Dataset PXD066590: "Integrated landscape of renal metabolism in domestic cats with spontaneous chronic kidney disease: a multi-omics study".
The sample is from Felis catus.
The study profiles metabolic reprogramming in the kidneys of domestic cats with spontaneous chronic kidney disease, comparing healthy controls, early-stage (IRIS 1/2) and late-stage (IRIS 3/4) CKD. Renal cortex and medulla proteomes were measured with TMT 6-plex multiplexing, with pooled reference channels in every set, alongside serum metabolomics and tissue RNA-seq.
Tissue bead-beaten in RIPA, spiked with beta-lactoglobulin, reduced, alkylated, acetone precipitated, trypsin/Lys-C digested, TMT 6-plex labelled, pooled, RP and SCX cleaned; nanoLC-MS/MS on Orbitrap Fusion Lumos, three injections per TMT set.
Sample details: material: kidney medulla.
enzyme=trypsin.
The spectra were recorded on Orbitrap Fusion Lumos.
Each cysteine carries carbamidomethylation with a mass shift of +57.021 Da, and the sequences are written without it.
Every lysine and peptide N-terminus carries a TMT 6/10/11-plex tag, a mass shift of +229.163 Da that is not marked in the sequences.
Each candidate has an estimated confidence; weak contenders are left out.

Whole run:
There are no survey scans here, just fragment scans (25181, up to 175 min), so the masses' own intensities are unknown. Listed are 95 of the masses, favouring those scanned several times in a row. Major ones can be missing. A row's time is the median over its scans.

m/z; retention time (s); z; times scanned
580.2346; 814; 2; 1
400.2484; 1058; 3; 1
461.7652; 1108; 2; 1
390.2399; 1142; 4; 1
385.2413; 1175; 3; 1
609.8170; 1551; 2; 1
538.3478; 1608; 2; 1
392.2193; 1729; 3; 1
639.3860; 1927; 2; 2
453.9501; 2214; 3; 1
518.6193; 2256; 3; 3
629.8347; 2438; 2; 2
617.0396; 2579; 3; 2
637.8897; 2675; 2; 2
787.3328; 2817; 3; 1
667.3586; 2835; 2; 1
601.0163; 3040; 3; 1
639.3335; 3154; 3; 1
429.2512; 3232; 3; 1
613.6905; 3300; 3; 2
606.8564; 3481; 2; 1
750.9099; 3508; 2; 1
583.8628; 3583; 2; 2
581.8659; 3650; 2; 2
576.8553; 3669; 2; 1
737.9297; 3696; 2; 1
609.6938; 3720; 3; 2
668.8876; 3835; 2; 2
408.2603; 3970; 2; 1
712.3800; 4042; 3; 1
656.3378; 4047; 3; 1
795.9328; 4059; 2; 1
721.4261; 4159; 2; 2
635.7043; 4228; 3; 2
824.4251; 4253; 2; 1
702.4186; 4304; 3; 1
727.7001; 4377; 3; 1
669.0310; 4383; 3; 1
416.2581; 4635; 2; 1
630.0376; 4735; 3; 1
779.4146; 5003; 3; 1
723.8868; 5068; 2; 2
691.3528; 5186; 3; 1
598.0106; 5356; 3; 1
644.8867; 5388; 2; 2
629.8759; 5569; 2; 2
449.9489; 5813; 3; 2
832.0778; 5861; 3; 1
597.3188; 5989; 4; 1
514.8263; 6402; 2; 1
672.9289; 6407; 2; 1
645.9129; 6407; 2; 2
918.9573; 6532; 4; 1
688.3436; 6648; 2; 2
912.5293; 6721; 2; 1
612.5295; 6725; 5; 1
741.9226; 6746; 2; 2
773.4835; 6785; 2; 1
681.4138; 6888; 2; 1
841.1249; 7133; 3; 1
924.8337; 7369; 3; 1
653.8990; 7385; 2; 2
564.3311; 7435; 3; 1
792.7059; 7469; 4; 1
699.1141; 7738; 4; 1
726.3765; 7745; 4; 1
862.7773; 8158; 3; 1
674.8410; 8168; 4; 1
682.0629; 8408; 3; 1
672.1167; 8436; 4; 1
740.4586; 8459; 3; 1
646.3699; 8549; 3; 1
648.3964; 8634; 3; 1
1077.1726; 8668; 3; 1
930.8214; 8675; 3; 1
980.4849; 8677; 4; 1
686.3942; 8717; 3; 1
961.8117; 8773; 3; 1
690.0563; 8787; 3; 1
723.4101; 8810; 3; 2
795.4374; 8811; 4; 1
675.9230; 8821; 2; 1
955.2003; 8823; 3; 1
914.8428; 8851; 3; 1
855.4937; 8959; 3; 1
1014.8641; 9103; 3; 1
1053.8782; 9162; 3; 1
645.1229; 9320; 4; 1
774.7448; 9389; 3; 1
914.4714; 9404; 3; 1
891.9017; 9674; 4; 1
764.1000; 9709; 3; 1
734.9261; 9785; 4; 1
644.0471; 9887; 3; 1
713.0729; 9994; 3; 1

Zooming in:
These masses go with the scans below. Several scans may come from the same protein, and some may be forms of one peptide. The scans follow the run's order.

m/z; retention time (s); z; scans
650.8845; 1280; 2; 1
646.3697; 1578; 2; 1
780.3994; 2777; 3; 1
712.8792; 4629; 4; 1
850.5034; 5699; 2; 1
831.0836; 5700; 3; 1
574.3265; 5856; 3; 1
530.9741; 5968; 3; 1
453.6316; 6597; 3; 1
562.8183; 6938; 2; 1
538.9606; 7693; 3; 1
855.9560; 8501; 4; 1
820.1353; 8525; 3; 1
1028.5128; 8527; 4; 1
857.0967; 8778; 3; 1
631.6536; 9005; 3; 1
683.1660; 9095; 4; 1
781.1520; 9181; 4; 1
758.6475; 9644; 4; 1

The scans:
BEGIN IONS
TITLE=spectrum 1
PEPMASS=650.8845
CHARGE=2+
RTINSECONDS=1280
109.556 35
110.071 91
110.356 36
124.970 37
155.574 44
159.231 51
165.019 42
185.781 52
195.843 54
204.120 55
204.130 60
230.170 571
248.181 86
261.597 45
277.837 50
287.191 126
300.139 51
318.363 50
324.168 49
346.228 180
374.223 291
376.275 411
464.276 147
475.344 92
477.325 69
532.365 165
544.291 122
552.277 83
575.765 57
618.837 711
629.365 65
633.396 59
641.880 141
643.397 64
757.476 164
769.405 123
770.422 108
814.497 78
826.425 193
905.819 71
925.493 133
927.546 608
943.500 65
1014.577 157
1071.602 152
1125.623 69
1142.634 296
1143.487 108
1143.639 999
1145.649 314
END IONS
First choice: GSP(ox)GPQGVK, fairly confident
Source protein: Collagen type III alpha 1 chain (COL3A1, A0ABI7YMF6)
Fragment matches: 927.55 (y7); 230.17 (tag ion); 376.28 (y1); 374.22 (b2); 826.43 (b7); 346.23 (a2); 532.37 (y3); 757.48 (y5); 1014.58 (y8); 464.28 (y7^2); 641.88 (precursor-18^2); 925.49 (b8); 287.19 (b1); 769.41 (b6); 544.29 (b4); 475.34 (y2); 552.28 (int(P(ox)GPQGV)); 814.50 (y6); 643.40 (y4-17)

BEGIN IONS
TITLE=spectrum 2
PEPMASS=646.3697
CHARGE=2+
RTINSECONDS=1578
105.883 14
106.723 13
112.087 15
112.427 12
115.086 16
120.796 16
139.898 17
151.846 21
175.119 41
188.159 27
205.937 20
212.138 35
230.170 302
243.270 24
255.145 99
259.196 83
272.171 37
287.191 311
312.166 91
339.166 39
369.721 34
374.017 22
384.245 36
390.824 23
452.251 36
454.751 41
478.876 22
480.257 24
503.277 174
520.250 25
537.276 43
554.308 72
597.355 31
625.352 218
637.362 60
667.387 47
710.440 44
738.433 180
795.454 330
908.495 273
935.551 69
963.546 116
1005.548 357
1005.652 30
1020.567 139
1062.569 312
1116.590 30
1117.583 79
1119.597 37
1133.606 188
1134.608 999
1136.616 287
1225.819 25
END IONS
First choice: unidentified

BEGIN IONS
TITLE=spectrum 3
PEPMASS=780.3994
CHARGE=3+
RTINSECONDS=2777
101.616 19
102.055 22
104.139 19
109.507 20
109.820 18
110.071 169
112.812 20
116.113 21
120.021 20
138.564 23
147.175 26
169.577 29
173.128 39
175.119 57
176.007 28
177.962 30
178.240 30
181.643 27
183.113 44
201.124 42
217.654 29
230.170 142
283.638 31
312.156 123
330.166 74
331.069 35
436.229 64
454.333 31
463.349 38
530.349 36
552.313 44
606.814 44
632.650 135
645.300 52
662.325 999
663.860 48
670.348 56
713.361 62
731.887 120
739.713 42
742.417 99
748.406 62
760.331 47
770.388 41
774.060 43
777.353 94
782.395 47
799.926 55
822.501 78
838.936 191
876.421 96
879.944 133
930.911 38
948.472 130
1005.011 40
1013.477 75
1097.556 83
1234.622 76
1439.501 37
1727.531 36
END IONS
First choice: unassigned

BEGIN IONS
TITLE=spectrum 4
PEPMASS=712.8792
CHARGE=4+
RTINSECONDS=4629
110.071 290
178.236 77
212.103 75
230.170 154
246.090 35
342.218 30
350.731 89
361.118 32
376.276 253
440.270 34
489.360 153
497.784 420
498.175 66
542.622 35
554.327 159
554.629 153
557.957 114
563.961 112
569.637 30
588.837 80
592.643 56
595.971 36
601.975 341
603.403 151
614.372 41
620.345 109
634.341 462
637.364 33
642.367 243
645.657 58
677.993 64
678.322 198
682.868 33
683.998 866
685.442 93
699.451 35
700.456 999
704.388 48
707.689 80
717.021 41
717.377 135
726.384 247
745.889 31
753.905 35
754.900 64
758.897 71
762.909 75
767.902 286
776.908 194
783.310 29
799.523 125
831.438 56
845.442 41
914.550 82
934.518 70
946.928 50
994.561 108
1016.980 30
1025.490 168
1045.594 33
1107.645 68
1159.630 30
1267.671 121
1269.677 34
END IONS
First choice: KYEDICPSTHNMDVPNIK, confident
Source protein: Eukaryotic translation initiation factor 5A (EIF5A, A0ABI7XWN2)
Fragment matches: 700.46 (y4); 684.00 (b13^3); 634.34 (b6^2); 497.78 (b4^2); 601.98 (b11^3); 110.07 (imm(H)); 767.90 (b9-18^2); 376.28 (y1); 726.38 (b8^2); 776.91 (b9^2); 1025.49 (b13^2); 554.33 (b5^2); 230.17 (tag ion); 489.36 (y2); 603.40 (y3); 717.38 (b8-18^2); 799.52 (y5); 1267.67 (b6); 563.96 (b10^3); 994.56 (b4); 350.73 (y4^2); 914.55 (y6); 212.10 (int(PN)); 1107.65 (b5); 498.18 (int(HNMD)); 645.66 (b12^3); 717.02 (b14^3); 845.44 (b10^2); 246.09 (int(NM)); 440.27 (b3^2); 1045.59 (y7); 682.87 (b7^2); 361.12 (int(NMD)); 1159.63 (y8); 1016.98 (b13-17^2); 342.22 (y4-17^2)

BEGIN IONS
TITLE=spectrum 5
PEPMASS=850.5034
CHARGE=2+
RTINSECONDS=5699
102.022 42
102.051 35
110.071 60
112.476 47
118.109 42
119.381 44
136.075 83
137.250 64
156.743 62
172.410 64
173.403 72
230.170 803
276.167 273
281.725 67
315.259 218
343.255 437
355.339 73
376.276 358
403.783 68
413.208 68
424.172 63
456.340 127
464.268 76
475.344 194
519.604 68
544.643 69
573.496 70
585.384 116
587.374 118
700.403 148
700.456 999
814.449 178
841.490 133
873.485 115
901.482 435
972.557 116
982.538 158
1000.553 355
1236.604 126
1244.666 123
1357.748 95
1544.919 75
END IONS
First choice: ILEDNSVPQVK, confident
Source protein: Pyruvate dehydrogenase E1 component subunit beta (PDHB, A0ABI7YSZ8)
Fragment matches: 700.46 (y4); 230.17 (tag ion); 343.26 (b1); 901.48 (b6); 376.28 (y1); 1000.55 (b7); 315.26 (a1); 475.34 (y2); 814.45 (b5); 982.54 (b7-18); 700.40 (b4); 841.49 (precursor-18^2); 456.34 (b2); 1244.67 (y9); 585.38 (b3); 972.56 (a7); 873.49 (a6); 1357.75 (y10)

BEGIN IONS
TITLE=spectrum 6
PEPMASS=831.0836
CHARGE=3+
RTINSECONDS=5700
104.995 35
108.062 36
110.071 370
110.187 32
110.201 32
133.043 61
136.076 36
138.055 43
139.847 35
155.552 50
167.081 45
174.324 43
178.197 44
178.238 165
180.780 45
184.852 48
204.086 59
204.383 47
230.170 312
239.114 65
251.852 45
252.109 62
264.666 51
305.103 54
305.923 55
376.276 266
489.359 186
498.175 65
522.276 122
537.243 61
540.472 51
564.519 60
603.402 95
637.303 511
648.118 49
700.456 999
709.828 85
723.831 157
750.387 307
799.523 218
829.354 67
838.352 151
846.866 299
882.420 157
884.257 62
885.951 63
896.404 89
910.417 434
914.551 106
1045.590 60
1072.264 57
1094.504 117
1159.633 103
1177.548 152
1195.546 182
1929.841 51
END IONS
Against scan 4, this peptide measures about 357.26 Da lighter. Shared peaks include that scan's y1, y2, y3, y4, y5, y6, y7 and y8. Shifted by that mass, divided by the ion's charge: scan 4's b4 to 637.30 (b3 here), b5 to 750.39 (b4 here), b6 to 910.42 (b5 here), b13^2 to 846.87 (b12^2 here).
First choice: YEDICPSTHNMDVPNIK, confident
Source protein: Eukaryotic translation initiation factor 5A (EIF5A, A0ABI7XWN2)
Fragment matches: 700.46 (y4); 637.30 (b3); 910.42 (b5); 110.07 (imm(H)); 230.17 (tag ion); 750.39 (b4); 846.87 (b12^2); 376.28 (y1); 799.52 (y5); 489.36 (y2); 1195.55 (b8); 882.42 (a5); 723.83 (b10^2); 1177.55 (b8-18); 838.35 (b12-17^2); 522.28 (b2); 1094.50 (b7); 914.55 (y6); 1159.63 (y8); 603.40 (y3); 896.40 (b13^2); 498.18 (int(HNMD)); 239.11 (int(TH)); 252.11 (int(HN)); 133.04 (imm(C(cam))); 537.24 (int(PSTHN)); 1045.59 (y7); 136.08 (imm(Y))

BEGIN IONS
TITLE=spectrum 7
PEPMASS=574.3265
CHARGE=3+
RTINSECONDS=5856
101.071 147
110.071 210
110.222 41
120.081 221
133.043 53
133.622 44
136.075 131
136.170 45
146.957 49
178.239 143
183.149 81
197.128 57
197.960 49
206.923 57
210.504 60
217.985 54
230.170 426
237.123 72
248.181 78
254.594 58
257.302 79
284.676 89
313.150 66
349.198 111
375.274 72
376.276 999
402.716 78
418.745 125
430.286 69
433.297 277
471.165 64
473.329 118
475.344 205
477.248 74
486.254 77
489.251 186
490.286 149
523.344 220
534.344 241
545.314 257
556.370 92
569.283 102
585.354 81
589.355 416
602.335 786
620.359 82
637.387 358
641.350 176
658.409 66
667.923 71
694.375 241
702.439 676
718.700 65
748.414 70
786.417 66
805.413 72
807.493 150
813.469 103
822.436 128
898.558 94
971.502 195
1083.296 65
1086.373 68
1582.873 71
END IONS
First choice: DSGLPSQGLNFK, confident
Source protein: Disks large homolog 1 (DLG1, A0ABI7X870)
Fragment matches: 376.28 (y1); 602.34 (b4); 230.17 (tag ion); 637.39 (y3); 120.08 (imm(F)); 523.34 (y2); 971.50 (b8); 489.25 (b3); 807.49 (y5); 101.07 (imm(Q)); 620.36 (y3-17); 786.42 (b6); 313.15 (int(PSQ))

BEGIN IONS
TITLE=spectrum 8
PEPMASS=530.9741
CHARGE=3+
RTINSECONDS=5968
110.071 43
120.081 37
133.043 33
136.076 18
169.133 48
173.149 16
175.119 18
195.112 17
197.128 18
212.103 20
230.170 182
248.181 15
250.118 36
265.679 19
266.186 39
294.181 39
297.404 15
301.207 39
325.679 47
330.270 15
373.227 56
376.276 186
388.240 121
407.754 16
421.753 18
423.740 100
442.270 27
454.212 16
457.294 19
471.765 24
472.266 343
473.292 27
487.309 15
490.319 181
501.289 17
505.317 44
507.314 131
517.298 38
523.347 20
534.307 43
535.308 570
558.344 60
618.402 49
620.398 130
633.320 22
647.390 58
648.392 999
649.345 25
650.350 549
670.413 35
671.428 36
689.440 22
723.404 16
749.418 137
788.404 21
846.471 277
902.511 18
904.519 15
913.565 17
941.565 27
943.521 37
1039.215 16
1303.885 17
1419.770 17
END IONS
First choice: ASFLPPVCNK, confident
Source protein: 3-hydroxyanthranilate 3,4-dioxygenase (HAAO, A0ABI7XLV2)
Fragment matches: 648.39 (b4); 535.31 (b3); 650.35 (y3); 472.27 (y6^2); 846.47 (y5); 376.28 (y1); 230.17 (tag ion); 490.32 (y2); 749.42 (y4); 507.31 (a3); 620.40 (a4); 388.24 (b2); 423.74 (y5^2); 169.13 (int(PV-28)); 325.68 (y3^2); 294.18 (int(PPV)); 301.21 (b1); 517.30 (b3-18); 943.52 (y6); 120.08 (imm(F)); 133.04 (imm(C(cam))); 941.57 (b7); 473.29 (y2-17); 633.32 (y3-17); 197.13 (int(PV)); 195.11 (int(PP)); 454.21 (int(PPVC))

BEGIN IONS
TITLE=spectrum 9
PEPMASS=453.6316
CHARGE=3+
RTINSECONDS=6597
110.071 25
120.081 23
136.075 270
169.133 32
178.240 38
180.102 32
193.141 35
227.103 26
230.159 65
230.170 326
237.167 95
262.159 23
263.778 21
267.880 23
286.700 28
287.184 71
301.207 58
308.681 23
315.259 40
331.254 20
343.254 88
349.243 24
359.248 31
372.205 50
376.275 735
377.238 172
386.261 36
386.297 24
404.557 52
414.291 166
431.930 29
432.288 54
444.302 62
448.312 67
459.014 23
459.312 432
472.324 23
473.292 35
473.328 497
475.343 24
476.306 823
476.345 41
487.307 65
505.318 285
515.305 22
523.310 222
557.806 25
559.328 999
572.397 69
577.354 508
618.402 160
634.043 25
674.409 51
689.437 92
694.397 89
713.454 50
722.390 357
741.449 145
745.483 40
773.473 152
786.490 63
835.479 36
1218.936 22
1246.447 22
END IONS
First choice: ALYPVIPK, confident
Source protein: polyribonucleotide nucleotidyltransferase (PNPT1, A0ABI7VQZ0)
Fragment matches: 376.28 (y1); 577.35 (b3); 473.33 (y2); 230.17 (tag ion); 136.08 (imm(Y)); 414.29 (b2); 773.47 (b5); 237.17 (y2^2); 301.21 (b1); 674.41 (b4); 745.48 (a5); 359.25 (y1-17); 386.30 (a2)

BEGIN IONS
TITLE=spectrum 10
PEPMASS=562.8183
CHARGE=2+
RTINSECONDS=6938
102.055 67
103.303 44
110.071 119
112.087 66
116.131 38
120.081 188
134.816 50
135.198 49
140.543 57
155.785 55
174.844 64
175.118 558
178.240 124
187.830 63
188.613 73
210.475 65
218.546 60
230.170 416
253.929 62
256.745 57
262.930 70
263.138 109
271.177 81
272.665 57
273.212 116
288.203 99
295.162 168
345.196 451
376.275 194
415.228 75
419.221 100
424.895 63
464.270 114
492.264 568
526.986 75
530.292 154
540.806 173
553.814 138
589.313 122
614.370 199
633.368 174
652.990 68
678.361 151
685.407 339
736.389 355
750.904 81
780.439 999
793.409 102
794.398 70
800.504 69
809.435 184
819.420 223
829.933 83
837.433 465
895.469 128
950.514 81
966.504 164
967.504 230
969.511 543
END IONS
First choice: DFPFTIR, confident
Source protein: polyribonucleotide nucleotidyltransferase (PNPT1, A0ABI7VQZ0)
Fragment matches: 780.44 (y6); 492.26 (b2); 175.12 (y1); 837.43 (b5); 345.20 (b1); 230.17 (tag ion); 736.39 (b4); 819.42 (b5-18); 120.08 (imm(F)); 809.44 (a5); 633.37 (y5); 553.81 (precursor-18^2); 589.31 (b3); 464.27 (a2); 288.20 (y2); 271.18 (y2-17); 950.51 (b6); 112.09 (imm(R-17))

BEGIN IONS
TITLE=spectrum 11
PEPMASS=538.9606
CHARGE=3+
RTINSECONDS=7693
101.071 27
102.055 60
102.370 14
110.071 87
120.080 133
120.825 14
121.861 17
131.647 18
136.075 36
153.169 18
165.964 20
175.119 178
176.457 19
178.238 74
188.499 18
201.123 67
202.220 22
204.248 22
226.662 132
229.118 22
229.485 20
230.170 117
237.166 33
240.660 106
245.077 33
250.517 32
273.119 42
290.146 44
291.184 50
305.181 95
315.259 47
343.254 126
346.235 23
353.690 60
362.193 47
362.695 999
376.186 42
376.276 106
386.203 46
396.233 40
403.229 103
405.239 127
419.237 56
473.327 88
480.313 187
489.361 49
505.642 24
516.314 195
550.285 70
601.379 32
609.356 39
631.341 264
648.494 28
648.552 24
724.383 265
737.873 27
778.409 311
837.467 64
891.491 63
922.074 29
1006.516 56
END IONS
First choice: IHEDIFDIIDR, confident
Source protein: Tubulin gamma chain (LOC101099090, M3WFJ4)
Fragment matches: 362.70 (b4^2); 778.41 (y6); 724.38 (b4); 631.34 (y5); 516.31 (y4); 480.31 (b2); 175.12 (y1); 120.08 (imm(F)); 343.25 (b1); 230.17 (tag ion); 240.66 (b2^2); 403.23 (y3); 305.18 (b3^2); 110.07 (imm(H)); 550.29 (b7^2); 201.12 (int(DI-28)); 837.47 (b5); 891.49 (y7); 353.69 (b4-18^2); 102.06 (imm(E)); 419.24 (b5^2); 1006.52 (y8); 315.26 (a1); 386.20 (y3-17); 290.15 (y2); 273.12 (y2-17); 376.19 (int(DIF)); 609.36 (b3); 245.08 (int(ED)); 229.12 (int(DI))

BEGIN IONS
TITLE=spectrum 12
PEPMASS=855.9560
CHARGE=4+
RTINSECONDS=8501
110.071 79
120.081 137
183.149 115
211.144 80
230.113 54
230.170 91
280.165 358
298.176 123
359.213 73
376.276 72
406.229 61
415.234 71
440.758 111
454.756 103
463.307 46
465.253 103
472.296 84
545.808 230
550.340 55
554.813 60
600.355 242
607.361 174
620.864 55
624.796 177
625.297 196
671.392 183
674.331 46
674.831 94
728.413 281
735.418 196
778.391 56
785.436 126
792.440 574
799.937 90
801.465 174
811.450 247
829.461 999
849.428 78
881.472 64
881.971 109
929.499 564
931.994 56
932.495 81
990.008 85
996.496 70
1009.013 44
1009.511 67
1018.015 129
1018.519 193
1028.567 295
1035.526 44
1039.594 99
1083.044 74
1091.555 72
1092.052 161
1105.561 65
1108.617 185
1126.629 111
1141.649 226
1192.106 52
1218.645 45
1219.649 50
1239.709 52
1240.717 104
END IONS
First choice: ELQAGTPLSLFGDTYETQVIVHGQGSSK, confident
Source protein: 3-hydroxyanthranilate 3,4-dioxygenase (HAAO, A0ABI7XLV2)
Fragment matches: 829.46 (b6); 792.44 (y6); 929.50 (y7); 280.17 (int(PLS-18)); 1028.57 (y8); 728.41 (b5); 811.45 (b6-18); 600.36 (b3); 1141.65 (y9); 735.42 (y5); 1018.52 (y17^2 isotope); 1108.62 (b9-18); 671.39 (b4); 607.36 (y4); 801.47 (a6); 1092.05 (y18^2 isotope); 120.08 (imm(F)); 1018.02 (y17^2); 298.18 (int(PLS)); 183.15 (int(PL-28)); 1126.63 (b9); 881.97 (y14^2 isotope); 1240.72 (y10); 465.25 (y7^2); 1039.59 (b8); 230.17 (tag ion); 799.94 (y13^2); 472.30 (b2); 932.50 (y15^2 isotope); 211.14 (int(PL)); 110.07 (imm(H)); 1083.04 (y18-17^2); 359.21 (b1); 376.28 (y1); 1091.56 (y18^2); 1009.51 (y17-17^2); 881.47 (y14^2); 931.99 (y15^2); 620.86 (y10^2); 550.34 (y3); 230.11 (int(TQ)); 1239.71 (b10); 463.31 (y2); 1009.01 (y17-18^2)

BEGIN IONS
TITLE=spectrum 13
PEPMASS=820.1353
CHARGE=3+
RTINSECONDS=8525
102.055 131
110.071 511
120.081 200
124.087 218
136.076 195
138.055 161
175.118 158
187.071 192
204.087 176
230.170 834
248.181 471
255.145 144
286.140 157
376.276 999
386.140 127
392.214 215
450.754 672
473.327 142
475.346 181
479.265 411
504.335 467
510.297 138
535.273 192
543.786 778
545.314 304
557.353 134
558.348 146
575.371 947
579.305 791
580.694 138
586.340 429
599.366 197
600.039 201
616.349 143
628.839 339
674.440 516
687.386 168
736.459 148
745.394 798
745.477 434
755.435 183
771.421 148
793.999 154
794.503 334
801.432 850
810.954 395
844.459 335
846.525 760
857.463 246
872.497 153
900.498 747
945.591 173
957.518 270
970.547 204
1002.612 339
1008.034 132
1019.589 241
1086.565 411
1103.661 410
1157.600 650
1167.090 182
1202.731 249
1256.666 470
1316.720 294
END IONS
First choice: EQVTNVGEAVVTGVTAVAQK, confident
Source protein: Alpha-synuclein (SNCA, A0ABI7Y1E3)
Fragment matches: 376.28 (y1); 575.37 (y3); 801.43 (b5); 230.17 (tag ion); 846.53 (y6); 900.50 (b6); 1157.60 (b9); 674.44 (y4); 1256.67 (b10); 504.34 (y2); 745.48 (y5); 586.34 (b3); 1086.57 (b8); 1103.66 (y9); 1002.61 (y8); 957.52 (b7); 1202.73 (y10); 187.07 (int(GE)); 945.59 (y7); 687.39 (b4); 286.14 (int(VGE)); 558.35 (a3); 102.06 (imm(E))

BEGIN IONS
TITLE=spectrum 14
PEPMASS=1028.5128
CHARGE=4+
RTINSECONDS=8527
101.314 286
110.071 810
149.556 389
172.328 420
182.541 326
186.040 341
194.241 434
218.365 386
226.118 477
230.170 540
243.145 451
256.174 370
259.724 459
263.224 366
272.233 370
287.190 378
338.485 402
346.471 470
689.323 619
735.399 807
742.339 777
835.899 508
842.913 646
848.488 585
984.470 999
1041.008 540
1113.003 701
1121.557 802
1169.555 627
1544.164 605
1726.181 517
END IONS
First choice: none found

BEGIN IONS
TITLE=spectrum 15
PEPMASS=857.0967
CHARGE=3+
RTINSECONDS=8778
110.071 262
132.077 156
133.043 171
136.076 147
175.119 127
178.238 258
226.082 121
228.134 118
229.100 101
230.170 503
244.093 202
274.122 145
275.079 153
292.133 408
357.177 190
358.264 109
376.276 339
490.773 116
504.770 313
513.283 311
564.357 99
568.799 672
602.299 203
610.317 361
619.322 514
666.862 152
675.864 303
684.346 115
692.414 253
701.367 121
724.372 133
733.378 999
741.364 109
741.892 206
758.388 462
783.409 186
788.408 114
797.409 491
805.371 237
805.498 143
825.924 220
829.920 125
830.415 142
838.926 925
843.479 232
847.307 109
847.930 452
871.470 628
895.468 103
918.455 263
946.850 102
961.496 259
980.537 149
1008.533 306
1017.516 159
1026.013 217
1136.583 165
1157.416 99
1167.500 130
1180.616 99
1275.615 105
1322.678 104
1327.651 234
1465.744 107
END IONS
First choice: EENVGLHQTLDQTLNELNCI, confident
Source protein: Tropomyosin 4 (TPM4, A0ABI7YWZ5)
Fragment matches: 733.38 (b11^2); 838.93 (b13-18^2); 568.80 (b8^2); 871.47 (b6); 619.32 (b9^2); 230.17 (tag ion); 797.41 (b12^2); 758.39 (b5); 847.93 (b13^2); 292.13 (y2); 610.32 (b9-18^2); 504.77 (b7^2); 1008.53 (b7); 675.86 (b10^2); 110.07 (imm(H)); 961.50 (b15^2); 843.48 (a6); 1026.01 (b16^2); 602.30 (b3); 244.09 (int(EN)); 357.18 (int(LDQ)); 133.04 (imm(C(cam))); 1136.58 (b8); 275.08 (int(NC)); 666.86 (b10-18^2); 980.54 (a7); 274.12 (y2-18); 724.37 (b11-18^2); 226.08 (int(EN-18)); 701.37 (b4); 228.13 (int(LN)); 684.35 (b4-17); 788.41 (b12-18^2); 741.36 (b5-17); 1465.74 (b11); 895.47 (b14-18^2)
Likely co-fragmented peptide: NM(ox)ADQIVQEICSQIQSTK, 3+, precursor 856.44. Ions: 376.28 (y1); 564.36 (y3); 692.41 (y4); 805.37 (b5); 805.50 (y5); 918.46 (b6); 1180.62 (y8)

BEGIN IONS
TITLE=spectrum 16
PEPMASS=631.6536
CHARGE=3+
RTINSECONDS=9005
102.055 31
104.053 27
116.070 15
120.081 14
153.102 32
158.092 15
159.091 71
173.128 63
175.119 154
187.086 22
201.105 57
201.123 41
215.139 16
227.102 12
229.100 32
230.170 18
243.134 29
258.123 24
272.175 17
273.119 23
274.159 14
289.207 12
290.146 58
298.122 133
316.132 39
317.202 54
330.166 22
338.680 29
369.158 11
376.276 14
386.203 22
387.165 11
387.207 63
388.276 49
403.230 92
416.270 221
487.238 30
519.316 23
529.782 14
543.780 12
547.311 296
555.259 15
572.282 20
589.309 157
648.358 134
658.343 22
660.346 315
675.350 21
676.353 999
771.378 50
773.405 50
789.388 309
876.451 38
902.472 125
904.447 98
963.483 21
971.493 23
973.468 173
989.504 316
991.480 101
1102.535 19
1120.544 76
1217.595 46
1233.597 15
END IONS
First choice: SVMEPMSLEAWLDR, confident
Source protein: 3-hydroxyanthranilate 3,4-dioxygenase (HAAO, A0ABI7XLV2)
Fragment matches: 676.35 (b4); 989.50 (y8); 660.35 (y5); 789.39 (y6); 547.31 (b3); 416.27 (b2); 973.47 (b7-18); 589.31 (y4); 175.12 (y1); 648.36 (a4); 298.12 (int(PMS-18)); 902.47 (y7); 991.48 (b7); 904.45 (b6); 403.23 (y3); 1120.54 (y9); 159.09 (imm(W)); 173.13 (int(SL-28)); 290.15 (y2); 201.11 (int(PM-28)); 317.20 (b1); 771.38 (y6-18); 773.41 (b5); 388.28 (a2); 1217.60 (y10); 201.12 (int(SL)); 316.13 (int(PMS)); 876.45 (a6); 229.10 (int(PM)); 102.06 (imm(E)); 243.13 (int(LE)); 104.05 (imm(M)); 258.12 (int(AW)); 273.12 (y2-17); 519.32 (a3); 971.49 (y8-18); 386.20 (y3-17); 330.17 (int(SLE)); 658.34 (b4-18); 963.48 (a7); 572.28 (y4-17); 1102.54 (y9-18); 230.17 (tag ion); 215.14 (int(LE-28)); 158.09 (y1-17); 1233.60 (b9); 227.10 (int(EP)); 289.21 (a1); 369.16 (int(EAW-18)); 387.17 (int(EAW))

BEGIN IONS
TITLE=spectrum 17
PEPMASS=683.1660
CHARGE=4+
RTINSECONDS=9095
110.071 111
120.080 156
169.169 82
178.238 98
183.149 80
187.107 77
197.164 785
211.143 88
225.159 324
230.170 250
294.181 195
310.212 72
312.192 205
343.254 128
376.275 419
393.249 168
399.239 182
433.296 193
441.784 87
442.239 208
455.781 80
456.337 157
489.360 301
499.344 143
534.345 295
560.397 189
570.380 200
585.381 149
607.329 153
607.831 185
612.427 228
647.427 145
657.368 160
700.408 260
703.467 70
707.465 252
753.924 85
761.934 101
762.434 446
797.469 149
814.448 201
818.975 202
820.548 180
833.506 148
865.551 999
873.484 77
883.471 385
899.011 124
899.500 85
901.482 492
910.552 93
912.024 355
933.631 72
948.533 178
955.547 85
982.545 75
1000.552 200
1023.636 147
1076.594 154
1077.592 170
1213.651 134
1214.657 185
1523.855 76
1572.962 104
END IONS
Relative to scan 5, the neutral mass is about 1029.64 Da heavier. Shared peaks include scan 5's b1, b2, b3, b4, b5, b6, b7 and y1.
First choice: ILEDNSVPQVKDIIFAIK, confident
Source protein: Pyruvate dehydrogenase E1 component subunit beta (PDHB, A0ABI7YSZ8)
Fragment matches: 865.55 (y11^2); 901.48 (b6); 376.28 (y1); 883.47 (b6-18); 489.36 (y2); 700.41 (b4); 707.47 (y4); 230.17 (tag ion); 814.45 (b5); 1000.55 (b7); 560.40 (y3); 820.55 (y5); 456.34 (b2); 120.08 (imm(F)); 585.38 (b3); 797.47 (int(PQVKD)); 343.25 (b1); 899.01 (b12^2); 910.55 (precursor^3); 955.55 (b13^2); 873.48 (a6); 982.55 (b7-18); 933.63 (y6); 703.47 (y8^2)

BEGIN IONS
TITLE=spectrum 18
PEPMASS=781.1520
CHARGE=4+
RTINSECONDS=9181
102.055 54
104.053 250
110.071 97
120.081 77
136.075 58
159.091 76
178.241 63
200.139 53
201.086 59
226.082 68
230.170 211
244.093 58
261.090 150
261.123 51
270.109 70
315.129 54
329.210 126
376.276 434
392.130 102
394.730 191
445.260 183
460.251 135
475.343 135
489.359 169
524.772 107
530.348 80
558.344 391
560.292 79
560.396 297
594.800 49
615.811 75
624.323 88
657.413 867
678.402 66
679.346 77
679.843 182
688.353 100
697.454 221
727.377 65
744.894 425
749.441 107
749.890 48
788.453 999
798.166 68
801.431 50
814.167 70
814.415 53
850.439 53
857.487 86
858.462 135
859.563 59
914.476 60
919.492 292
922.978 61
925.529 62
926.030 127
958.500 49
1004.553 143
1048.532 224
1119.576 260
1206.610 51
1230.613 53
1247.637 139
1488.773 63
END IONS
First choice: SQIVMMEASAENILQQDFCHAIK, confident
Source protein: polyribonucleotide nucleotidyltransferase (PNPT1, A0ABI7VQZ0)
Fragment matches: 788.45 (b5); 657.41 (b4); 376.28 (y1); 744.89 (y10^2); 558.34 (b3); 560.40 (y3); 919.49 (b6); 1119.58 (b8); 104.05 (imm(M)); 1048.53 (b7); 697.45 (y4); 230.17 (tag ion); 445.26 (b2); 679.84 (y9-17^2); 489.36 (y2); 261.09 (int(ME)); 1004.55 (y6); 1247.64 (y8); 858.46 (y12^2); 392.13 (int(MME)); 688.35 (y9^2); 110.07 (imm(H)); 624.32 (y8^2); 857.49 (y5); 530.35 (a3); 560.29 (y7^2); 679.35 (y9-18^2); 120.08 (imm(F)); 615.81 (y8-17^2); 226.08 (int(EN-18)); 1488.77 (y10); 922.98 (y13^2); 201.09 (int(EA)); 244.09 (int(EN)); 315.13 (int(AEN)); 102.06 (imm(E)); 1230.61 (y8-17); 1206.61 (b9); 801.43 (y11^2); 958.50 (y14^2)

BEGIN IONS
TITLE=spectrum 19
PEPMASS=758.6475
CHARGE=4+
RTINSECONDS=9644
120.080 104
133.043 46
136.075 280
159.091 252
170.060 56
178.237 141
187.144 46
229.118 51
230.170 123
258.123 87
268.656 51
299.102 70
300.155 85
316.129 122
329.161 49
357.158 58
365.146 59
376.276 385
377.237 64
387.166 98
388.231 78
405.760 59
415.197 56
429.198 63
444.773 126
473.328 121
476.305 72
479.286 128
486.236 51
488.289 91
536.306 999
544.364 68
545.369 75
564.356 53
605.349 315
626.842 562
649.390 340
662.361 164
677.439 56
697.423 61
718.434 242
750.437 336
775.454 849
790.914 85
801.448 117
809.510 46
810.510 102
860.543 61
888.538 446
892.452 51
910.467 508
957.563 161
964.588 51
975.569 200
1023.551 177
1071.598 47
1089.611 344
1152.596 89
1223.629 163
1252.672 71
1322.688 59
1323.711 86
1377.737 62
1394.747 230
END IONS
First choice: FVELGLSNYAAWEVAEICTLCK, confident
Source protein: NADP-dependent oxidoreductase domain-containing protein (A0ABI7ZPU9)
Fragment matches: 536.31 (y2); 775.45 (b5); 910.47 (y5); 888.54 (b6); 376.28 (y1); 1089.61 (b8); 649.39 (y3); 750.44 (y4); 605.35 (b3); 136.08 (imm(Y)); 159.09 (imm(W)); 718.43 (b4); 1394.75 (b11); 975.57 (b7); 1023.55 (y6); 1223.63 (y8); 957.56 (b7-18); 230.17 (tag ion); 316.13 (int(WE)); 120.08 (imm(F)); 387.17 (int(AWE)); 1152.60 (y7); 258.12 (int(AW)); 1323.71 (b10); 300.16 (int(ELG)); 476.31 (b2); 1252.67 (b9); 377.24 (b1); 429.20 (int(EVAE)); 860.54 (a6); 365.15 (int(SNY)); 1322.69 (y9); 415.20 (int(WEV)); 268.66 (y2^2); 229.12 (int(VE)); 892.45 (y5-18); 486.24 (int(AWEV)); 329.16 (int(AAW)); 1071.60 (b8-18); 133.04 (imm(C(cam)))

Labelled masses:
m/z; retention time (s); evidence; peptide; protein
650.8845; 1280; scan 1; GSP(ox)GPQGVK; COL3A1
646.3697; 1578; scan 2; unassigned; -
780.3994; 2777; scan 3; unassigned; -
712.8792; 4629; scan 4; KYEDICPSTHNMDVPNIK; EIF5A
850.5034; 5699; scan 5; ILEDNSVPQVK; PDHB
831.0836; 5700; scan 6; YEDICPSTHNMDVPNIK; EIF5A
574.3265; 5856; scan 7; DSGLPSQGLNFK; DLG1
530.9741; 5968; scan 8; ASFLPPVCNK; HAAO
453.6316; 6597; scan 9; ALYPVIPK; PNPT1
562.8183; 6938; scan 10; DFPFTIR; PNPT1
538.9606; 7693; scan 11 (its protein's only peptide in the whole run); IHEDIFDIIDR; Tubulin gamma chain (M3WFJ4) (rests on one peptide)
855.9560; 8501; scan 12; ELQAGTPLSLFGDTYETQVIVHGQGSSK; HAAO
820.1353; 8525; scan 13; EQVTNVGEAVVTGVTAVAQK; SNCA
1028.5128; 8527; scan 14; unassigned; -
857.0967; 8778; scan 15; EENVGLHQTLDQTLNELNCI; TPM4
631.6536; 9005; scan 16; SVMEPMSLEAWLDR; HAAO
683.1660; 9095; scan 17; ILEDNSVPQVKDIIFAIK; PDHB
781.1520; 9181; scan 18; SQIVMMEASAENILQQDFCHAIK; PNPT1
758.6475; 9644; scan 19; FVELGLSNYAAWEVAEICTLCK; NADP-dependent oxidoreductase domain-containing protein (A0ABI7ZPU9)

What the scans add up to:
- Scans 4 and 6: 2 peptides of Eukaryotic translation initiation factor 5A (EIF5A, A0ABI7XWN2). These scans cover residues 116-133 of its 202 residues.
- Scans 5 and 17: 2 peptides of Pyruvate dehydrogenase E1 component subunit beta (PDHB, A0ABI7YSZ8). These scans cover residues 337-354 of its 359 residues.
- Scans 8, 12 and 16: 3 peptides of 3-hydroxyanthranilate 3,4-dioxygenase (HAAO, A0ABI7XLV2). These scans cover residues 16-25, 176-189 and 193-220 of its 261 residues.
- Scans 9, 10 and 18: 3 peptides of polyribonucleotide nucleotidyltransferase (PNPT1, A0ABI7VQZ0). These scans cover residues 208-230 and 441-455 of its 768 residues.